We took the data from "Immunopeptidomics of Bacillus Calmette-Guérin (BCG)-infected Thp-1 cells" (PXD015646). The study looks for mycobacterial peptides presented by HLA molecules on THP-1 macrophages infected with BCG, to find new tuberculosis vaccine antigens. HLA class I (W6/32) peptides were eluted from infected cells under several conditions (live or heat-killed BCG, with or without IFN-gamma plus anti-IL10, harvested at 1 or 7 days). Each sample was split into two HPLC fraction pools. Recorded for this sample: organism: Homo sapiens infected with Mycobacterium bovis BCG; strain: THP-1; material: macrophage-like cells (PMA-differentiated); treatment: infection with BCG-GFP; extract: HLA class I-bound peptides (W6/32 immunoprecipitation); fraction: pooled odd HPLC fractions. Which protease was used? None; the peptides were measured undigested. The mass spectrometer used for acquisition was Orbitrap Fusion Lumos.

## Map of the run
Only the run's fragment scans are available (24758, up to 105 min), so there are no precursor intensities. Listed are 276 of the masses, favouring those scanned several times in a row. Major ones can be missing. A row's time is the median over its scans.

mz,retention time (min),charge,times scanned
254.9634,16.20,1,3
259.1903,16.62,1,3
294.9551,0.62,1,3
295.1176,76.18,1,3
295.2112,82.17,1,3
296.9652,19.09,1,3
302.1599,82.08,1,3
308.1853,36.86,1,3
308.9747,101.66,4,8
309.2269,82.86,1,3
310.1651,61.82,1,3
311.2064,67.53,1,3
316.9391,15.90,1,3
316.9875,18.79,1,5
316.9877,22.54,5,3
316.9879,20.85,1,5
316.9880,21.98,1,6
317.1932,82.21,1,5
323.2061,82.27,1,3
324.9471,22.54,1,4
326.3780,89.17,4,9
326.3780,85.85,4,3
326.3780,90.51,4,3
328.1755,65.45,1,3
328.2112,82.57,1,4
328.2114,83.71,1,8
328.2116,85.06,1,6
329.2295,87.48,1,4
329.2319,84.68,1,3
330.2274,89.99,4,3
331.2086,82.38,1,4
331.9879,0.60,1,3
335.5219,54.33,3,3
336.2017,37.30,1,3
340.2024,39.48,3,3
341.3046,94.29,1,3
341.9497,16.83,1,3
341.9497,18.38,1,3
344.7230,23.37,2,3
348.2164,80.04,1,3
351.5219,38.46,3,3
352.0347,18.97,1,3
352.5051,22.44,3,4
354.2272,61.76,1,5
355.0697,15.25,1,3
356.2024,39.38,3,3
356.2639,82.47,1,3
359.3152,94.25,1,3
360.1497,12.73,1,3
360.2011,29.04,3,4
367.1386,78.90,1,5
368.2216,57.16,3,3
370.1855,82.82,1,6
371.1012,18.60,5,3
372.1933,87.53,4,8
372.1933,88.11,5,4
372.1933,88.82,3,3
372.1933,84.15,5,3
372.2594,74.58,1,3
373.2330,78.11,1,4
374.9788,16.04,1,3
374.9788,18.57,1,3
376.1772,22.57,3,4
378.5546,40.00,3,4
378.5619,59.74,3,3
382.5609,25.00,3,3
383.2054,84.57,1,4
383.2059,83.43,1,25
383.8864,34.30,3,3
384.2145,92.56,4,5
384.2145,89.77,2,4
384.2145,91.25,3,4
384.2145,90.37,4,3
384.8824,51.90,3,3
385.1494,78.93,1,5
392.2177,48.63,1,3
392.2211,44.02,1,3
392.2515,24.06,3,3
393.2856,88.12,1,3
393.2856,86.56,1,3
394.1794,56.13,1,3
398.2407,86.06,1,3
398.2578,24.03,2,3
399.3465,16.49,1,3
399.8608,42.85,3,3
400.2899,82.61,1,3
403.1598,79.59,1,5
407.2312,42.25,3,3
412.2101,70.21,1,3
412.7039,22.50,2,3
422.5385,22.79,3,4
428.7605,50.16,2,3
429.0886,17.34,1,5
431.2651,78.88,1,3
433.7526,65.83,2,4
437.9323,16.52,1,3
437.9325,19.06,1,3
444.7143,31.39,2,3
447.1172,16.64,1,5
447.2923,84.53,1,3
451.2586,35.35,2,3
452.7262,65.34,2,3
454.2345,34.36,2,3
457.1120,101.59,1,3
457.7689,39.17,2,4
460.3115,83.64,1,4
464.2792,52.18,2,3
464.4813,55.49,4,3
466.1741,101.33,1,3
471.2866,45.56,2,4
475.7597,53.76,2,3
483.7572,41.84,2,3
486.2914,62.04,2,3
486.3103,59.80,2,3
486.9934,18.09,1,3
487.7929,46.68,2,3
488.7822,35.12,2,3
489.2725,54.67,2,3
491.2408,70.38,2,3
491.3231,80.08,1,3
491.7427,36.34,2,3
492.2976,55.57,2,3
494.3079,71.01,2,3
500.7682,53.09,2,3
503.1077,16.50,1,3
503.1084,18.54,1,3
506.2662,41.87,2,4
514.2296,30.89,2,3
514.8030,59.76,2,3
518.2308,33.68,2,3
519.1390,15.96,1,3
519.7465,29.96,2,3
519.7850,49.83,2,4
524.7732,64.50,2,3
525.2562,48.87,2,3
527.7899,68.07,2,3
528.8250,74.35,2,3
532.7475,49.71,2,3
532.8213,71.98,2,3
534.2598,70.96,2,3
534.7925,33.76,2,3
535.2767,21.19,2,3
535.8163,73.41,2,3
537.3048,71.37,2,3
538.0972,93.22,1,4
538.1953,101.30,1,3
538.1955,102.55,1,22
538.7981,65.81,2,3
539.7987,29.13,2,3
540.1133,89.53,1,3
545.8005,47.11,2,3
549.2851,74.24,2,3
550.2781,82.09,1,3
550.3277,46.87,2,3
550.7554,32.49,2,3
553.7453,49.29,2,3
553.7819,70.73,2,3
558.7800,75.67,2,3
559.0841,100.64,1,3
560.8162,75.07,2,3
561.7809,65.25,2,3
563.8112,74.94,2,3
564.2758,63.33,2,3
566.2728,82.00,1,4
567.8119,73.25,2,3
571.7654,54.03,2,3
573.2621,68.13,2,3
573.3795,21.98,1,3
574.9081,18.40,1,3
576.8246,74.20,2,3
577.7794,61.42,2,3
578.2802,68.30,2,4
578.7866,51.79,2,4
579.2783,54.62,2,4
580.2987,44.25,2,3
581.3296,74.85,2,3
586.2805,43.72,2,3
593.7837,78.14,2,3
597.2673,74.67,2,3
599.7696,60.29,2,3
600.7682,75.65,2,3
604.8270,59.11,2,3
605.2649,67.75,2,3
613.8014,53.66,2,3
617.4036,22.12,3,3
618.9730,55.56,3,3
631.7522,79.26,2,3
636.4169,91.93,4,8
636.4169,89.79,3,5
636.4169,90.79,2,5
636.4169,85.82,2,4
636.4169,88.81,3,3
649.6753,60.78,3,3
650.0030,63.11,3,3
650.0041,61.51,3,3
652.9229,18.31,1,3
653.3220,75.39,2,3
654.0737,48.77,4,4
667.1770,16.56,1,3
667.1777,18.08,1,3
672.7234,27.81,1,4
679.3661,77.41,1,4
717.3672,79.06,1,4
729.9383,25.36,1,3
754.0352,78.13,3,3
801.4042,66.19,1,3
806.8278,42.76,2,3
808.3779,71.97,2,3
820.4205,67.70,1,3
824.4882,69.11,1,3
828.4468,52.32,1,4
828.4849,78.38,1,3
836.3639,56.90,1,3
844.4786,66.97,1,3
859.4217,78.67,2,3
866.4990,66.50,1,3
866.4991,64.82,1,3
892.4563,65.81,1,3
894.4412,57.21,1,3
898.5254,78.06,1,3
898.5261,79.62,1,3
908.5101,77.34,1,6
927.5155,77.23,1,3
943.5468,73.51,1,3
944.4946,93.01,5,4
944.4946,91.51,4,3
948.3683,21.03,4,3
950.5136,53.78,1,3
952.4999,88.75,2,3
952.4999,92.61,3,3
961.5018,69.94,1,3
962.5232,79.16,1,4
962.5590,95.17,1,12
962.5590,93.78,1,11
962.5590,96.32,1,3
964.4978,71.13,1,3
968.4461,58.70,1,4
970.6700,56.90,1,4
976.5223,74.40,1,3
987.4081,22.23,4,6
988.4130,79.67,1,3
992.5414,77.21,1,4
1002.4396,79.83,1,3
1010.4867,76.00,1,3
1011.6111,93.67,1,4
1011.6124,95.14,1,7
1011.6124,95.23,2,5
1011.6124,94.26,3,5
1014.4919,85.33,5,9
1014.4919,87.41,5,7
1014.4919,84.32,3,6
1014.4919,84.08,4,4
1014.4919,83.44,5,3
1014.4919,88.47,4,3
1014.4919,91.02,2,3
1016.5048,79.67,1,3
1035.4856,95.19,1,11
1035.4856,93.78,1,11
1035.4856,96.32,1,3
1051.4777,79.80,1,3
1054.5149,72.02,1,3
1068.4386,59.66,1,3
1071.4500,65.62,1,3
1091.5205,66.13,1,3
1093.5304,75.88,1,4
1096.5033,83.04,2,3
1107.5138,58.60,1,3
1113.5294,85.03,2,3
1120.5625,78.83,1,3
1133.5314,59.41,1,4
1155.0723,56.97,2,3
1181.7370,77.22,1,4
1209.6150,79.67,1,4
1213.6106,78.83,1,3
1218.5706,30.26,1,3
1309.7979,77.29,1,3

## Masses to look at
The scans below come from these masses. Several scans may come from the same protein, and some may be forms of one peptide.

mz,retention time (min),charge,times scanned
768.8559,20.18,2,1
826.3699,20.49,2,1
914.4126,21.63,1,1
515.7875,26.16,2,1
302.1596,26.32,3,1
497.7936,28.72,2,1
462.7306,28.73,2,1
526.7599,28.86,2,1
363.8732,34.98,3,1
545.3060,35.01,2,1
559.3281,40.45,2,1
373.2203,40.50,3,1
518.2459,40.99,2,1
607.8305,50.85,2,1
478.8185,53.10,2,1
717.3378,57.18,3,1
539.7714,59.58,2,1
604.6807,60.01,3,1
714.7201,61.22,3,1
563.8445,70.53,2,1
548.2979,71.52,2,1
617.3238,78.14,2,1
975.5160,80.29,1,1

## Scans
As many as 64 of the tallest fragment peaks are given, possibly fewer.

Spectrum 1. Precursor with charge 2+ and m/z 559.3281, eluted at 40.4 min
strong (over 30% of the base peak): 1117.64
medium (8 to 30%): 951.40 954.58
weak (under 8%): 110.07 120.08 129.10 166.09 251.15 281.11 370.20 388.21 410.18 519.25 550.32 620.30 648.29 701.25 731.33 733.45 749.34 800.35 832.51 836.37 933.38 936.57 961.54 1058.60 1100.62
Assignments: [(961.54, "y8"), (936.57, "b8"), (733.45, "b6-NH3"), (832.51, "b7-NH3"), (550.32, "prec-H2O++"), (1117.64, "prec")]
Ranking:
- RPLRNLVSY	0.90
Looks chimeric with: HLHMETSDF [z=2] - y1 166.09, b2 251.15, y2 281.11, b3 388.21, b4 519.25, b5 648.29, b6 749.34, b7 836.37, b8 951.40

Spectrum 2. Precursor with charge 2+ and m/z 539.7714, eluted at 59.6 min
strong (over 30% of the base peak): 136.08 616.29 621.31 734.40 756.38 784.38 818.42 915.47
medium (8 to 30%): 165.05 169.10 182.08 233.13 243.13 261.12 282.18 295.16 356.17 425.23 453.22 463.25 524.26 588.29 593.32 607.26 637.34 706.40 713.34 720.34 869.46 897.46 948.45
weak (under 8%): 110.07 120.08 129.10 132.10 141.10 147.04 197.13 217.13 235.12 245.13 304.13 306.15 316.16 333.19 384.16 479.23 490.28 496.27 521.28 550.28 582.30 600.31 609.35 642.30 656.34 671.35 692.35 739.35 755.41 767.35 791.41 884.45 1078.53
Assignments: [(182.08, "y1"), (295.16, "y2"), (463.25, "y4"), (600.31, "y5"), (671.35, "y6"), (818.42, "y7"), (915.47, "y8"), (261.12, "b2"), (479.23, "b4"), (616.29, "b5"), (713.34, "b6"), (784.38, "b7"), (897.46, "b8"), (233.13, "a2"), (588.29, "a5"), (756.38, "a7"), (869.46, "a8"), (1078.53, "prec"), (141.10, "int PA-CO"), (169.10, "int PA"), (217.13, "int PF-CO"), (235.12, "int HP"), (245.13, "int PF"), (282.18, "int PAI"), (306.15, "int AHP"), (316.16, "int PFA"), (356.17, "int FAH"), (453.22, "int PFAH"), (550.28, "int PFAHP"), (621.31, "int PFAHPA"), (110.07, "imm(H)"), (120.08, "imm(F)"), (136.08, "imm(Y)")]
Ranking:
- YPFAHPAIY	0.99

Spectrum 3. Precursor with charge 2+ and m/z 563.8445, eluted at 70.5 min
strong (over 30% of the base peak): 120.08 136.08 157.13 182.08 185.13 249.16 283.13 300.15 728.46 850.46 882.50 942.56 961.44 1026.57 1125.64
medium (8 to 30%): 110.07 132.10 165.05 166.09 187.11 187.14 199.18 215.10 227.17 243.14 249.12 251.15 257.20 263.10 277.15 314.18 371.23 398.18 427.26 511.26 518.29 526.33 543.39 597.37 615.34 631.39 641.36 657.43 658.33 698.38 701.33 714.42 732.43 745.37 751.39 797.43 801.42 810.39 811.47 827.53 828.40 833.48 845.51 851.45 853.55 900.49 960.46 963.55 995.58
Assignments: [(132.10, "y1"), (543.39, "y5"), (657.43, "y6"), (728.46, "y7"), (827.53, "y8"), (942.56, "y9"), (185.13, "b2"), (300.15, "b3"), (882.50, "b9"), (995.58, "b10"), (227.17, "y2-H2O"), (157.13, "a2"), (314.18, "int ANK"), (427.26, "int ANKI")]
Ranking:
- ALDVANKIGII	0.99
Looks chimeric with: YPHIFSTNF [z=2] - y1 166.09, b3 398.18, b4 511.26, b5 658.33, b8 960.46

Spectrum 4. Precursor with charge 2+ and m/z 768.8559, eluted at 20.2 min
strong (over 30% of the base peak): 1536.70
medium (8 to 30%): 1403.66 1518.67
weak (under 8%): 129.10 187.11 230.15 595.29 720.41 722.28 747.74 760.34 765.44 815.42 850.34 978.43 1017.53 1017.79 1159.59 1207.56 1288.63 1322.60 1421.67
Assignments: [(722.28, "y6"), (850.34, "y7"), (978.43, "y8"), (1207.56, "y10"), (1322.60, "y11"), (1421.67, "y12"), (815.42, "b7"), (1159.59, "b10"), (1288.63, "b11"), (1403.66, "b12"), (595.29, "y10-H2O++"), (187.11, "a2"), (760.34, "prec-NH3++"), (1536.70, "prec")]
Ranking:
- DVDTKKQKTDEDD	0.99

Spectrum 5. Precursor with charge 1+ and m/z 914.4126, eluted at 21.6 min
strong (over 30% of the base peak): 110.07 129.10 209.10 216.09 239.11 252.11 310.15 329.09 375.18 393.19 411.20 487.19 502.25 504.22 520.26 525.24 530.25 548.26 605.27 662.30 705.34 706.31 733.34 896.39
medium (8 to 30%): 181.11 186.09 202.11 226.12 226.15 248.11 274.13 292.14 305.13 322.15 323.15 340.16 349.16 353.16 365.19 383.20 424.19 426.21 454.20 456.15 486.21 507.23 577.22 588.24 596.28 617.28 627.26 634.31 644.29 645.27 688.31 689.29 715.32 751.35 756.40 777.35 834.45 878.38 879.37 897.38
Assignments: [(504.22, "y4"), (605.27, "y5"), (706.31, "y6"), (777.35, "y7"), (209.10, "b2"), (310.15, "b3"), (411.20, "b4"), (548.26, "b5"), (662.30, "b6"), (733.34, "b7"), (486.21, "y4-H2O"), (487.19, "y4-NH3"), (588.24, "y5-NH3"), (688.31, "y6-H2O"), (689.29, "y6-NH3"), (393.19, "b4-H2O"), (530.25, "b5-H2O"), (644.29, "b6-H2O"), (645.27, "b6-NH3"), (715.32, "b7-H2O"), (181.11, "a2"), (383.20, "a4"), (520.26, "a5"), (634.31, "a6"), (705.34, "a7"), (896.39, "prec-H2O"), (897.38, "prec-NH3"), (186.09, "int NA"), (239.11, "int TH"), (252.11, "int HN"), (322.15, "int TTH-H2O"), (323.15, "int HNA"), (340.16, "int TTH"), (353.16, "int THN"), (424.19, "int THNA"), (454.20, "int TTHN"), (110.07, "imm(H)")]
Ranking:
- HATTHNAY	0.99

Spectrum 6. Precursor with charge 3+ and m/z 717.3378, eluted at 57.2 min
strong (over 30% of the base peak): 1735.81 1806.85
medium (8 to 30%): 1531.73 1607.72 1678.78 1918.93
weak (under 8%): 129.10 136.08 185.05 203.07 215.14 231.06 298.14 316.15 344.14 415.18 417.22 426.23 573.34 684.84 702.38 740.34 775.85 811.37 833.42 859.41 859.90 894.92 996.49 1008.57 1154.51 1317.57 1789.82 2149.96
Assignments: [(573.34, "y5"), (702.38, "y6"), (833.42, "y7"), (417.22, "y7++"), (996.49, "y8"), (684.84, "y11++"), (1531.73, "y12"), (1678.78, "y13"), (1735.81, "y14"), (1806.85, "y15"), (231.06, "b2"), (344.14, "b3"), (415.18, "b4"), (1154.51, "b10"), (1317.57, "b11"), (129.10, "y1-H2O"), (859.41, "y14-H2O++"), (859.90, "y14-NH3++"), (1789.82, "y15-NH3"), (894.92, "y15-H2O++"), (203.07, "a2"), (316.15, "a3"), (136.08, "imm(Y)")]
Ranking:
- DDLAGFYRSEYMEGNVRK	0.99

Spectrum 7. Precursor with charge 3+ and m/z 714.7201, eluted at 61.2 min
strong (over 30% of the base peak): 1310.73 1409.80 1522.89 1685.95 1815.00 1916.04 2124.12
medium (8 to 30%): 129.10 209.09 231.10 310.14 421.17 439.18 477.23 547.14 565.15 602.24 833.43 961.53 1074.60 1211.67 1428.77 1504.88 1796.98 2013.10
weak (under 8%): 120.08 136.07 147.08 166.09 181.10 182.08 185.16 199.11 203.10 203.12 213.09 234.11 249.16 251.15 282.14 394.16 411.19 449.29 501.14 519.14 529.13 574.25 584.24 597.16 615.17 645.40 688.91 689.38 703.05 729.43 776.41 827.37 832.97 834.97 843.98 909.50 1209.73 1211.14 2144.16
Assignments: [(147.08, "y1"), (234.11, "y2"), (477.23, "y4"), (689.38, "y6"), (776.41, "y7"), (833.43, "y8"), (961.53, "y9"), (1074.60, "y10"), (1211.67, "y11"), (1310.73, "y12"), (1409.80, "y13"), (1522.89, "y14"), (1685.95, "y15"), (1815.00, "y16"), (1916.04, "y17"), (2013.10, "y18"), (1504.88, "y14-H2O"), (1796.98, "y16-H2O"), (209.09, "b2-H2O"), (310.14, "b3-H2O"), (439.18, "b4-H2O"), (602.24, "b5-H2O"), (199.11, "a2"), (203.10, "int TE-CO"), (213.09, "int TE-H2O"), (231.10, "int TE"), (251.15, "int HL"), (394.16, "int TEY"), (449.29, "int LVVH"), (136.07, "imm(Y)")]
Ranking:
- EPTEYLVVHLKGSLVKDSQ	0.99

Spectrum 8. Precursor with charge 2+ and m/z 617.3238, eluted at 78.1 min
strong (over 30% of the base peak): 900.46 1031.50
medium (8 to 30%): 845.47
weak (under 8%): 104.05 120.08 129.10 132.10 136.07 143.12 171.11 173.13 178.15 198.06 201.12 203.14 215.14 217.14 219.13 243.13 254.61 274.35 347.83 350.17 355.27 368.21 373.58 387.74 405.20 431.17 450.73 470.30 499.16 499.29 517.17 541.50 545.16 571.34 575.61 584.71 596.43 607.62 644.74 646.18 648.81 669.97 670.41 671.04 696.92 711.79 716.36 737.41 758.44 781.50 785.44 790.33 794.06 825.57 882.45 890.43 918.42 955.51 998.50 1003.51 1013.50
Assignments: [(203.14, "y2"), (355.27, "b3"), (470.30, "b4"), (571.34, "b5"), (670.41, "b6"), (785.44, "b7"), (900.46, "b8"), (450.73, "b8++"), (1031.50, "b9"), (882.45, "b8-H2O"), (1013.50, "b9-H2O"), (1003.51, "a9"), (173.13, "int TV-CO"), (201.12, "int TV"), (431.17, "int DTVD"), (104.05, "imm(M)")]
Ranking:
- KLLDTVDDMLA	0.99

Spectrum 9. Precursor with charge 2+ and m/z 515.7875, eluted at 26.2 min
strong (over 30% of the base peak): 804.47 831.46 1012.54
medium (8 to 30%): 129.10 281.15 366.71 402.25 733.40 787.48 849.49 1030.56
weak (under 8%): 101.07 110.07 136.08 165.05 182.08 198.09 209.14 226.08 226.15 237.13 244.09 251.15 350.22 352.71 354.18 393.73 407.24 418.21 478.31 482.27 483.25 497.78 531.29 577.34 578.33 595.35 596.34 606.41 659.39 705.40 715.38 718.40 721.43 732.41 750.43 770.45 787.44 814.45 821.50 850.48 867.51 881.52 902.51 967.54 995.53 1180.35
Assignments: [(182.08, "y1"), (281.15, "y2"), (418.21, "y3"), (531.29, "y4"), (659.39, "y5"), (787.48, "y6"), (902.51, "y7"), (244.09, "b2"), (750.43, "b6"), (849.49, "b7"), (770.45, "y6-NH3"), (226.08, "b2-H2O"), (354.18, "b3-H2O"), (482.27, "b4-H2O"), (483.25, "b4-NH3"), (595.35, "b5-H2O"), (596.34, "b5-NH3"), (732.41, "b6-H2O"), (733.40, "b6-NH3"), (366.71, "b6-H2O++"), (101.07, "a1"), (821.50, "a7"), (1030.56, "prec"), (350.22, "int IHV"), (478.31, "int KIHV"), (110.07, "imm(H)"), (136.08, "imm(Y)")]
Ranking:
- QDKKIHVY	0.99

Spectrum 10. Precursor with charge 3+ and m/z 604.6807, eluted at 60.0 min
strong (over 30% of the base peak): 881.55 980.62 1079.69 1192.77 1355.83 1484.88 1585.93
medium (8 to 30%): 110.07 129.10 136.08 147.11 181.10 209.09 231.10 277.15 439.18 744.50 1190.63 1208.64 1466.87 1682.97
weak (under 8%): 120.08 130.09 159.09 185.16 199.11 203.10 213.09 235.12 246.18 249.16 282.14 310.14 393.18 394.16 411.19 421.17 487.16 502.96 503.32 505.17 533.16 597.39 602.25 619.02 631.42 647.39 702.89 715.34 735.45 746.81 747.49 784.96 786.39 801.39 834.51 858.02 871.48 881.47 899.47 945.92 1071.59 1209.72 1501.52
Relative to scan 7, this peptide measures about 330.12 Da lighter. Moved by the same mass: that scan's y4 to 147.11 (y1 here), y8 to 503.32 (y5 here), y9 to 631.42 (y6 here), y10 to 744.50 (y7 here), y11 to 881.55 (y8 here).
Assignments: [(147.11, "y1"), (246.18, "y2"), (503.32, "y5"), (631.42, "y6"), (744.50, "y7"), (881.55, "y8"), (980.62, "y9"), (1079.69, "y10"), (1192.77, "y11"), (1355.83, "y12"), (1484.88, "y13"), (1585.93, "y14"), (1682.97, "y15"), (129.10, "y1-H2O"), (130.09, "y1-NH3"), (1466.87, "y13-H2O"), (209.09, "b2-H2O"), (310.14, "b3-H2O"), (439.18, "b4-H2O"), (602.25, "b5-H2O"), (199.11, "a2"), (203.10, "int TE-CO"), (213.09, "int TE-H2O"), (231.10, "int TE"), (249.16, "int YL-CO"), (277.15, "int YL"), (394.16, "int TEY"), (110.07, "imm(H)"), (136.08, "imm(Y)")]
Ranking:
- EPTEYLVVHLKGSLVK	0.99

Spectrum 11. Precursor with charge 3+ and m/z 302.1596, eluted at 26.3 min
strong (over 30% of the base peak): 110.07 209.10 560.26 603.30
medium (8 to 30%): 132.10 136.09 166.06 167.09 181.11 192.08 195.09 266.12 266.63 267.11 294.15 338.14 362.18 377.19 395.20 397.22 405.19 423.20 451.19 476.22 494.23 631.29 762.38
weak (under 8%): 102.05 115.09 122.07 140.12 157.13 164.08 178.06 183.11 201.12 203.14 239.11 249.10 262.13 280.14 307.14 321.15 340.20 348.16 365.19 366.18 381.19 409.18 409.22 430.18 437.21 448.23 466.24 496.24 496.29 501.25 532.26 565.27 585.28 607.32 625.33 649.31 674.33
Assignments: [(132.10, "y1"), (203.14, "y2"), (340.20, "y3"), (397.22, "y4"), (496.29, "y5"), (625.33, "y6"), (762.38, "y7"), (280.14, "b3"), (409.18, "b4"), (565.27, "b6"), (607.32, "y6-H2O"), (262.13, "b3-H2O"), (115.09, "a2"), (381.19, "a4"), (266.12, "int GHA"), (294.15, "int VGH"), (338.14, "int AHE"), (348.16, "int HEV-H2O"), (365.19, "int VGHA"), (366.18, "int HEV"), (423.20, "int HEVG"), (437.21, "int AHEV"), (102.05, "imm(E)"), (110.07, "imm(H)")]
Ranking:
- AAHEVGHAL	0.99

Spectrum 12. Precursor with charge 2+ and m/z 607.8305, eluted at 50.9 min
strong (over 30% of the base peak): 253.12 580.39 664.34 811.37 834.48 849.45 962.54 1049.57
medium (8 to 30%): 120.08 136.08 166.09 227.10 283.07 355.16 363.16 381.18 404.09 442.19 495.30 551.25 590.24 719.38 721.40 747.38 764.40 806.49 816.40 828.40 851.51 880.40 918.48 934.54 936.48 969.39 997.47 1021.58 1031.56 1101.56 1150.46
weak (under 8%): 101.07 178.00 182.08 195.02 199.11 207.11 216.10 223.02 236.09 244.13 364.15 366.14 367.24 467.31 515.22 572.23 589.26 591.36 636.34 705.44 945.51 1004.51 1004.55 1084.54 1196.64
Assignments: [(166.09, "y1"), (253.12, "y2"), (381.18, "y3"), (1004.51, "y8"), (1101.56, "y9"), (367.24, "b3"), (495.30, "b4"), (705.44, "b6"), (834.48, "b7"), (962.54, "b8"), (1049.57, "b9"), (363.16, "y3-H2O"), (364.15, "y3-NH3"), (589.26, "y5-H2O"), (590.24, "y5-NH3"), (1084.54, "y9-NH3"), (591.36, "b5-NH3"), (945.51, "b8-NH3"), (1031.56, "b9-H2O"), (467.31, "a4"), (806.49, "a7"), (934.54, "a8"), (1021.58, "a9"), (199.11, "int PE-CO"), (216.10, "int QS"), (227.10, "int PE"), (355.16, "int PEQ"), (442.19, "int PEQS"), (721.40, "int PRQIPE"), (101.07, "imm(Q)"), (120.08, "imm(F)")]
Ranking:
- IPRQIPEQSF	0.99

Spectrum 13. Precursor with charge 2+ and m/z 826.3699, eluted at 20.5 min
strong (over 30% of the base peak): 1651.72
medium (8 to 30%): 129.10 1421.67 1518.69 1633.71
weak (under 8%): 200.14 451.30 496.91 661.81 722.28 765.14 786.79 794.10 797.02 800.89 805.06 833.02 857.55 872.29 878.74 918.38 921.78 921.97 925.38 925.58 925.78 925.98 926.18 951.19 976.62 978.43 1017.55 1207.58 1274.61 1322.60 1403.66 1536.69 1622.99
Relative to scan 4, the neutral mass is about 115.03 Da heavier. Recurring here: that scan's y6, y8, y10, y11 and y12. Shifted by that mass: that scan's b10 to 1274.61 (b11 here), b11 to 1403.66 (b12 here), b12 to 1518.69 (b13 here).
Assignments: [(722.28, "y6"), (978.43, "y8"), (1207.58, "y10"), (1322.60, "y11"), (661.81, "y11++"), (1421.67, "y12"), (1536.69, "y13"), (1274.61, "b11"), (1403.66, "b12"), (1518.69, "b13"), (1651.72, "prec")]
Ranking:
- DDVDTKKQKTDEDD	0.99

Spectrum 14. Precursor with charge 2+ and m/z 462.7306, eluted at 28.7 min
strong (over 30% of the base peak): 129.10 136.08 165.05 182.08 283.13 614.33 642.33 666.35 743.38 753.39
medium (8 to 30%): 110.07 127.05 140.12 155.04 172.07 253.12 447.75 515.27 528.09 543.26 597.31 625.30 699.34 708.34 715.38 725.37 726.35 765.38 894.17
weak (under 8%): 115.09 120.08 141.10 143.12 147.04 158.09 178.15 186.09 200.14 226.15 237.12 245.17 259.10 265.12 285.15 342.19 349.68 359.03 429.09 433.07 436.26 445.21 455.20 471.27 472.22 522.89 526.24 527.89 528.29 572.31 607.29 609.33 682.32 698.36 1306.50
Assignments: [(182.08, "y1"), (283.13, "y2"), (609.33, "y5"), (666.35, "y6"), (753.39, "y7"), (172.07, "b2"), (259.10, "b3"), (472.22, "b5"), (543.26, "b6"), (642.33, "b7"), (743.38, "b8"), (265.12, "y2-H2O"), (155.04, "b2-NH3"), (455.20, "b5-NH3"), (526.24, "b6-NH3"), (625.30, "b7-NH3"), (725.37, "b8-H2O"), (726.35, "b8-NH3"), (515.27, "a6"), (614.33, "a7"), (715.38, "a8"), (136.08, "imm(Y)")]
Ranking:
- GNSGRAVTY	0.99

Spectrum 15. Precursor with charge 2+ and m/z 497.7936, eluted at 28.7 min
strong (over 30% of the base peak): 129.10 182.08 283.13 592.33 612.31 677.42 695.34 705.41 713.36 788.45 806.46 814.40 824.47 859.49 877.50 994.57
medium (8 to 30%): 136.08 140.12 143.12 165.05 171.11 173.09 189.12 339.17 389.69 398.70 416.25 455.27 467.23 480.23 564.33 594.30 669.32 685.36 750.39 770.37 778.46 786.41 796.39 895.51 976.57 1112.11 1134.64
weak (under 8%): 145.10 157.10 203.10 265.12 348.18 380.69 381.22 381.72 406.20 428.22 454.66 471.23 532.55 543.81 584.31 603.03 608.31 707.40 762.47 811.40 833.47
Assignments: [(189.12, "y2"), (824.47, "y7"), (171.11, "b2"), (455.27, "b4"), (592.33, "b5"), (705.41, "b6"), (806.46, "b7"), (877.50, "b8"), (788.45, "b7-H2O"), (859.49, "b8-H2O"), (143.12, "a2"), (564.33, "a5"), (677.42, "a6"), (778.46, "a7"), (994.57, "prec")]
Ranking:
- AVQRHLTAV	0.99
Looks chimeric with: SPRSPSTTY [z=2] - y1 182.08, y2 283.13, b4 428.22, b6 612.31, b7 713.36, y7 811.40, b8 814.40

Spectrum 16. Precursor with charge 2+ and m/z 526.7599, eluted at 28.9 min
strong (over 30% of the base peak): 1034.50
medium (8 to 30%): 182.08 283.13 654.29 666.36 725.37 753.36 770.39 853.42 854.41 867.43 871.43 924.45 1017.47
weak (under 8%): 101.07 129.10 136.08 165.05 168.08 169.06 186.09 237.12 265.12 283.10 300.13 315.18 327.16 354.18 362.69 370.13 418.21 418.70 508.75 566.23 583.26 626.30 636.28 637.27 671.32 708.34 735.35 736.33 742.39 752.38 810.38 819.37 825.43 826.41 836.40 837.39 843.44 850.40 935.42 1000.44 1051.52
Compared with scan 14, the neutral mass is about 128.06 Da heavier. Shared peaks include that scan's y1, y2 and y6. Moved by the same mass: that scan's b2 to 300.13 (b3 here), b6 to 671.32 (b7 here), b7 to 770.39 (b8 here), b8 to 871.43 (b9 here).
Assignments: [(182.08, "y1"), (283.13, "y2"), (666.36, "y6"), (867.43, "y8"), (924.45, "y9"), (186.09, "b2"), (300.13, "b3"), (671.32, "b7"), (770.39, "b8"), (871.43, "b9"), (265.12, "y2-H2O"), (850.40, "y8-NH3"), (168.08, "b2-H2O"), (169.06, "b2-NH3"), (283.10, "b3-NH3"), (370.13, "b4-NH3"), (583.26, "b6-NH3"), (654.29, "b7-NH3"), (327.16, "b7-H2O++"), (752.38, "b8-H2O"), (753.36, "b8-NH3"), (853.42, "b9-H2O"), (854.41, "b9-NH3"), (101.07, "a1"), (742.39, "a8"), (843.44, "a9"), (136.08, "imm(Y)")]
Ranking:
- QGNSGRAVTY	0.99

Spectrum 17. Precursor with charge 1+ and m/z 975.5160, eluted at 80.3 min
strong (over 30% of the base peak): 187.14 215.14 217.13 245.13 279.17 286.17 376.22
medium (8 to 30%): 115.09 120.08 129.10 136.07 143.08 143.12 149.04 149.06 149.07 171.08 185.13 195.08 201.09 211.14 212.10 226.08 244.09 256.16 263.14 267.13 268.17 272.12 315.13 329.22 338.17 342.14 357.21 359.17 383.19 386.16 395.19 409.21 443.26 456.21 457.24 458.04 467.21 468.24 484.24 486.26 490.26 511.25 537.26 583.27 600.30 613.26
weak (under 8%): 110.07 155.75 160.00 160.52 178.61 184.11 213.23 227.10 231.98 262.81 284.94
Assignments: [(279.17, "y2"), (376.22, "y3"), (490.26, "y4"), (215.14, "b2"), (286.17, "b3"), (357.21, "b4"), (486.26, "b5"), (600.30, "b6"), (468.24, "b5-H2O"), (583.27, "b6-NH3"), (187.14, "a2"), (329.22, "a4"), (256.16, "int LAA"), (272.12, "int AAE"), (315.13, "int AEN"), (359.17, "int NPF"), (386.16, "int AAEN"), (120.08, "imm(F)")]
Ranking:
- TLAAENPFL	0.99

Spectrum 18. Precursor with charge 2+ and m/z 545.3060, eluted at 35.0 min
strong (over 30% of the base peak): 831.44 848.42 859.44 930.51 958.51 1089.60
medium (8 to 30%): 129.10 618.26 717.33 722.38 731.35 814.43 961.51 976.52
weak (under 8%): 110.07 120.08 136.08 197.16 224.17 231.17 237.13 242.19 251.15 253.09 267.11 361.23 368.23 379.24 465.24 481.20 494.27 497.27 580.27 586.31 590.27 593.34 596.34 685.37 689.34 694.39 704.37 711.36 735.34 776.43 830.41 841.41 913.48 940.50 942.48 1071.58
Assignments: [(231.17, "y2"), (368.23, "y3"), (497.27, "y4"), (596.34, "y5"), (711.36, "y6"), (848.42, "y7"), (961.51, "y8"), (242.19, "b2"), (379.24, "b3"), (494.27, "b4"), (593.34, "b5"), (722.38, "b6"), (859.44, "b7"), (958.51, "b8"), (830.41, "y7-H2O"), (224.17, "b2-H2O"), (361.23, "b3-H2O"), (704.37, "b6-H2O"), (940.50, "b8-H2O"), (694.39, "a6"), (831.44, "a7"), (930.51, "a8"), (1089.60, "prec"), (237.13, "int HV"), (251.15, "int LH"), (253.09, "int HD"), (267.11, "int EH"), (465.24, "int LHDV"), (481.20, "int HDVE"), (110.07, "imm(H)")]
Ranking:
- KLHDVEHVL	0.99

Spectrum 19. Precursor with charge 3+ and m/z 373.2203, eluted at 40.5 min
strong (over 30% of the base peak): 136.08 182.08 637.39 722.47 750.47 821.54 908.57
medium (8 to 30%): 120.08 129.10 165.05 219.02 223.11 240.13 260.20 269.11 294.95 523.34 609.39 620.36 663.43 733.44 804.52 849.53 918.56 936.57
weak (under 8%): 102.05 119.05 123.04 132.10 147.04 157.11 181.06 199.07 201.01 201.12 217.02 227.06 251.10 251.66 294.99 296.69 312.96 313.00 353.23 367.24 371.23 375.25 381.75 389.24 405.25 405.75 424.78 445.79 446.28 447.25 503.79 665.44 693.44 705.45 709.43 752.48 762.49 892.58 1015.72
Assignments: [(182.08, "y1"), (269.11, "y2"), (367.24, "b3"), (523.34, "b4"), (637.39, "b5"), (750.47, "b6"), (936.57, "b8"), (251.10, "y2-H2O"), (620.36, "b5-NH3"), (733.44, "b6-NH3"), (918.56, "b8-H2O"), (609.39, "a5"), (722.47, "a6"), (908.57, "a8"), (693.44, "int PLRNLV"), (136.08, "imm(Y)")]
Ranking:
- RPLRNLVSY	0.99

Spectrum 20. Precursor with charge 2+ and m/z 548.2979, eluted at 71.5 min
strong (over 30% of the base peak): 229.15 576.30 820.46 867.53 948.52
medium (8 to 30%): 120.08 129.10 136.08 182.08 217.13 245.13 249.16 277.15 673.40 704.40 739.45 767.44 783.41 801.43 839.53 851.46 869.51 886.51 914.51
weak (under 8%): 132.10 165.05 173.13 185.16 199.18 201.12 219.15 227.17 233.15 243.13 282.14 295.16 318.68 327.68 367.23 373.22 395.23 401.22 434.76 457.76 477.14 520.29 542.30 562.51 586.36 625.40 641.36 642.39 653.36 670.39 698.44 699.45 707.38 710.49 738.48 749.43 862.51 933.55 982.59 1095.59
Assignments: [(182.08, "y1"), (295.16, "y2"), (576.30, "y5"), (704.40, "y6"), (851.46, "y7"), (948.52, "y8"), (245.13, "b2"), (520.29, "b4"), (801.43, "b7"), (401.22, "b7++"), (914.51, "b8"), (457.76, "b8++"), (783.41, "b7-H2O"), (217.13, "a2"), (886.51, "a8"), (1095.59, "prec"), (173.13, "int SI-CO"), (201.12, "int SI"), (282.14, "int PPS"), (373.22, "int PFK"), (395.23, "int PPSI"), (120.08, "imm(F)"), (136.08, "imm(Y)")]
Ranking:
- FPFKPPSIY	0.99
Looks chimeric with: YIFSGQIRL [z=2] - y1 132.10, b2 277.15, y5 586.36, y6 673.40, y7 820.46, y8 933.55

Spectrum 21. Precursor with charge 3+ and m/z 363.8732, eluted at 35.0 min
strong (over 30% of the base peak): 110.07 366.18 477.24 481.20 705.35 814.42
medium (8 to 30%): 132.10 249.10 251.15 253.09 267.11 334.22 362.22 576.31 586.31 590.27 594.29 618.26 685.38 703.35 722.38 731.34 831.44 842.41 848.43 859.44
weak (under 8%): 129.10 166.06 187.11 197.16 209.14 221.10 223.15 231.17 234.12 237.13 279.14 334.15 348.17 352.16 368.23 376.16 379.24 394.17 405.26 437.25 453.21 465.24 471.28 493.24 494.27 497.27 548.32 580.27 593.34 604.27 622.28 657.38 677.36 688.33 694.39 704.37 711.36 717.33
Same neutral mass as scan 18, in a different charge state and at about the same time. Recurring here: that scan's b5, b6, b7, y2, y3, y4, y6 and y7.
Assignments: [(132.10, "y1"), (231.17, "y2"), (368.23, "y3"), (497.27, "y4"), (711.36, "y6"), (848.43, "y7"), (379.24, "b3"), (494.27, "b4"), (593.34, "b5"), (722.38, "b6"), (859.44, "b7"), (362.22, "b3-NH3"), (477.24, "b4-NH3"), (576.31, "b5-NH3"), (704.37, "b6-H2O"), (705.35, "b6-NH3"), (842.41, "b7-NH3"), (694.39, "a6"), (831.44, "a7"), (352.16, "int HDV"), (366.18, "int LHD"), (465.24, "int LHDV"), (481.20, "int HDVE"), (110.07, "imm(H)")]
Ranking:
- KLHDVEHVL	0.99

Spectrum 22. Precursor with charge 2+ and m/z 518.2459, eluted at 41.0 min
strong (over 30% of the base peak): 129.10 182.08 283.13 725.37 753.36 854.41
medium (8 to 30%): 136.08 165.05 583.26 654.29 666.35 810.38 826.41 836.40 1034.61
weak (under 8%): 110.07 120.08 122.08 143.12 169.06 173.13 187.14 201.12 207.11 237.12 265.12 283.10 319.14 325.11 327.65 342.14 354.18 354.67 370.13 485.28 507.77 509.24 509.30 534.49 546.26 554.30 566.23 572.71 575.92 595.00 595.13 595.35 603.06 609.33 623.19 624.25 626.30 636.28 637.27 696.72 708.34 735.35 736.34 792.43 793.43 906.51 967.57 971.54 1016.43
Against scan 16, the neutral mass is about 17.03 Da lighter. The peaks in common include that scan's y1, y2 and y6. Shifted by that mass: scan 16's b2 to 169.06, b3 to 283.10, b7 to 654.29, b8 to 753.36, b9 to 854.41.
Assignments: [(182.08, "y1"), (283.13, "y2"), (609.33, "y5"), (666.35, "y6"), (169.06, "b2"), (283.10, "b3"), (370.13, "b4"), (583.26, "b6"), (654.29, "b7"), (327.65, "b7++"), (753.36, "b8"), (854.41, "b9"), (265.12, "y2-H2O"), (566.23, "b6-NH3"), (636.28, "b7-H2O"), (637.27, "b7-NH3"), (319.14, "b7-NH3++"), (735.35, "b8-H2O"), (736.34, "b8-NH3"), (836.40, "b9-H2O"), (342.14, "a4"), (626.30, "a7"), (725.37, "a8"), (826.41, "a9"), (509.24, "prec-H2O++"), (173.13, "int VT-CO"), (201.12, "int VT"), (136.08, "imm(Y)")]
Ranking:
- [-17.0265]-QGNSGRAVTY	0.99

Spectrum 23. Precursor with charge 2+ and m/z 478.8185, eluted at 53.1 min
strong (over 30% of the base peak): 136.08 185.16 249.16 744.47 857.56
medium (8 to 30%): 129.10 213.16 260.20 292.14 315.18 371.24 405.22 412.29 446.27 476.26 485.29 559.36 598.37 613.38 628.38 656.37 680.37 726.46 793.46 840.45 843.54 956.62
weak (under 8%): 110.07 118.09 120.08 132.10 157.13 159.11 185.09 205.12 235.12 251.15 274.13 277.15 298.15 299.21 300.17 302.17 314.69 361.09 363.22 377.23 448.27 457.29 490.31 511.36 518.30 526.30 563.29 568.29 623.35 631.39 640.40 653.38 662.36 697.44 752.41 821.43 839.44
Assignments: [(132.10, "y1"), (260.20, "y2"), (446.27, "y3"), (559.36, "y4"), (744.47, "y6"), (857.56, "y7"), (213.16, "b2"), (511.36, "b5"), (697.44, "b6"), (185.16, "a2"), (956.62, "prec"), (299.21, "int LGK"), (412.29, "int LGKI"), (485.29, "int GKIW")]
Ranking:
- VLGKIWKL	0.99
Looks chimeric with: YLGPHIASV [z=2] - y1 118.09, y2 205.12, b2 277.15, y5 526.30, b5 568.29, y6 623.35, y7 680.37, b7 752.41, y8 793.46, b8 839.44

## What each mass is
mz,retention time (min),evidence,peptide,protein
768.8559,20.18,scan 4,DVDTKKQKTDEDD,PTMA
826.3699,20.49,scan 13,DDVDTKKQKTDEDD,PTMA
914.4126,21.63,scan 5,HATTHNAY,PARP1
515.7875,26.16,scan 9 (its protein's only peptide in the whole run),QDKKIHVY,PHPT1 (rests on one peptide)
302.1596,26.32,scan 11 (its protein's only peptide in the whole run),AAHEVGHAL,MMP19 (rests on one peptide)
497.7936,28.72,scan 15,AVQRHLTAV,NFKB1
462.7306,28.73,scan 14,GNSGRAVTY,PLAUR
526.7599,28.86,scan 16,QGNSGRAVTY,PLAUR
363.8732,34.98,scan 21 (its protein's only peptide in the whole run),KLHDVEHVL,PFDN5 (rests on one peptide)
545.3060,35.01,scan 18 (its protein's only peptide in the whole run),KLHDVEHVL,PFDN5 (rests on one peptide)
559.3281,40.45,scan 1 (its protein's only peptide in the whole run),RPLRNLVSY,RBM15 (rests on one peptide)
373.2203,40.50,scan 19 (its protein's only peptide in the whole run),RPLRNLVSY,RBM15 (rests on one peptide)
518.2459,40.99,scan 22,[-17.0265]-QGNSGRAVTY,PLAUR
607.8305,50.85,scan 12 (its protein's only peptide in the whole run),IPRQIPEQSF,TM9SF2 (rests on one peptide)
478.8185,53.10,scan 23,VLGKIWKL,EHD1 (or a close relative)
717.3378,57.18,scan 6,DDLAGFYRSEYMEGNVRK,ANPEP
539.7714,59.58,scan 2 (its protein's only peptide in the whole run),YPFAHPAIY,SMCR8 (rests on one peptide)
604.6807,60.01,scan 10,EPTEYLVVHLKGSLVK,ANPEP
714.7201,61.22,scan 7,EPTEYLVVHLKGSLVKDSQ,ANPEP
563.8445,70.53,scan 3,ALDVANKIGII,RPL23A
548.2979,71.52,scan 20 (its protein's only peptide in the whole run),FPFKPPSIY,UBE2J2 (rests on one peptide)
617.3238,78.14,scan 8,KLLDTVDDMLA,EHD1
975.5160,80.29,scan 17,TLAAENPFL,PRKCD

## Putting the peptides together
- Scans 4 and 13: 2 peptides of Prothymosin alpha (PTMA, P06454, Homo sapiens). These scans cover residues 98-111 of its 111 residues.
- Scans 6, 7 and 10: 3 peptides of Aminopeptidase N (ANPEP, P15144, Homo sapiens). These scans cover residues 157-175 and 188-205 of its 967 residues.
- Scans 8 and 23: 2 peptides of EH domain-containing protein 1 (EHD1, Q9H4M9, Homo sapiens). These scans cover residues 377-387 and 480-487 of its 534 residues. 1 of the peptides could also come from a close relative.
- Scans 14, 16 and 22: 2 peptides of Urokinase plasminogen activator surface receptor (PLAUR, Q03405, Homo sapiens). These scans cover residues 100-109 of its 335 residues.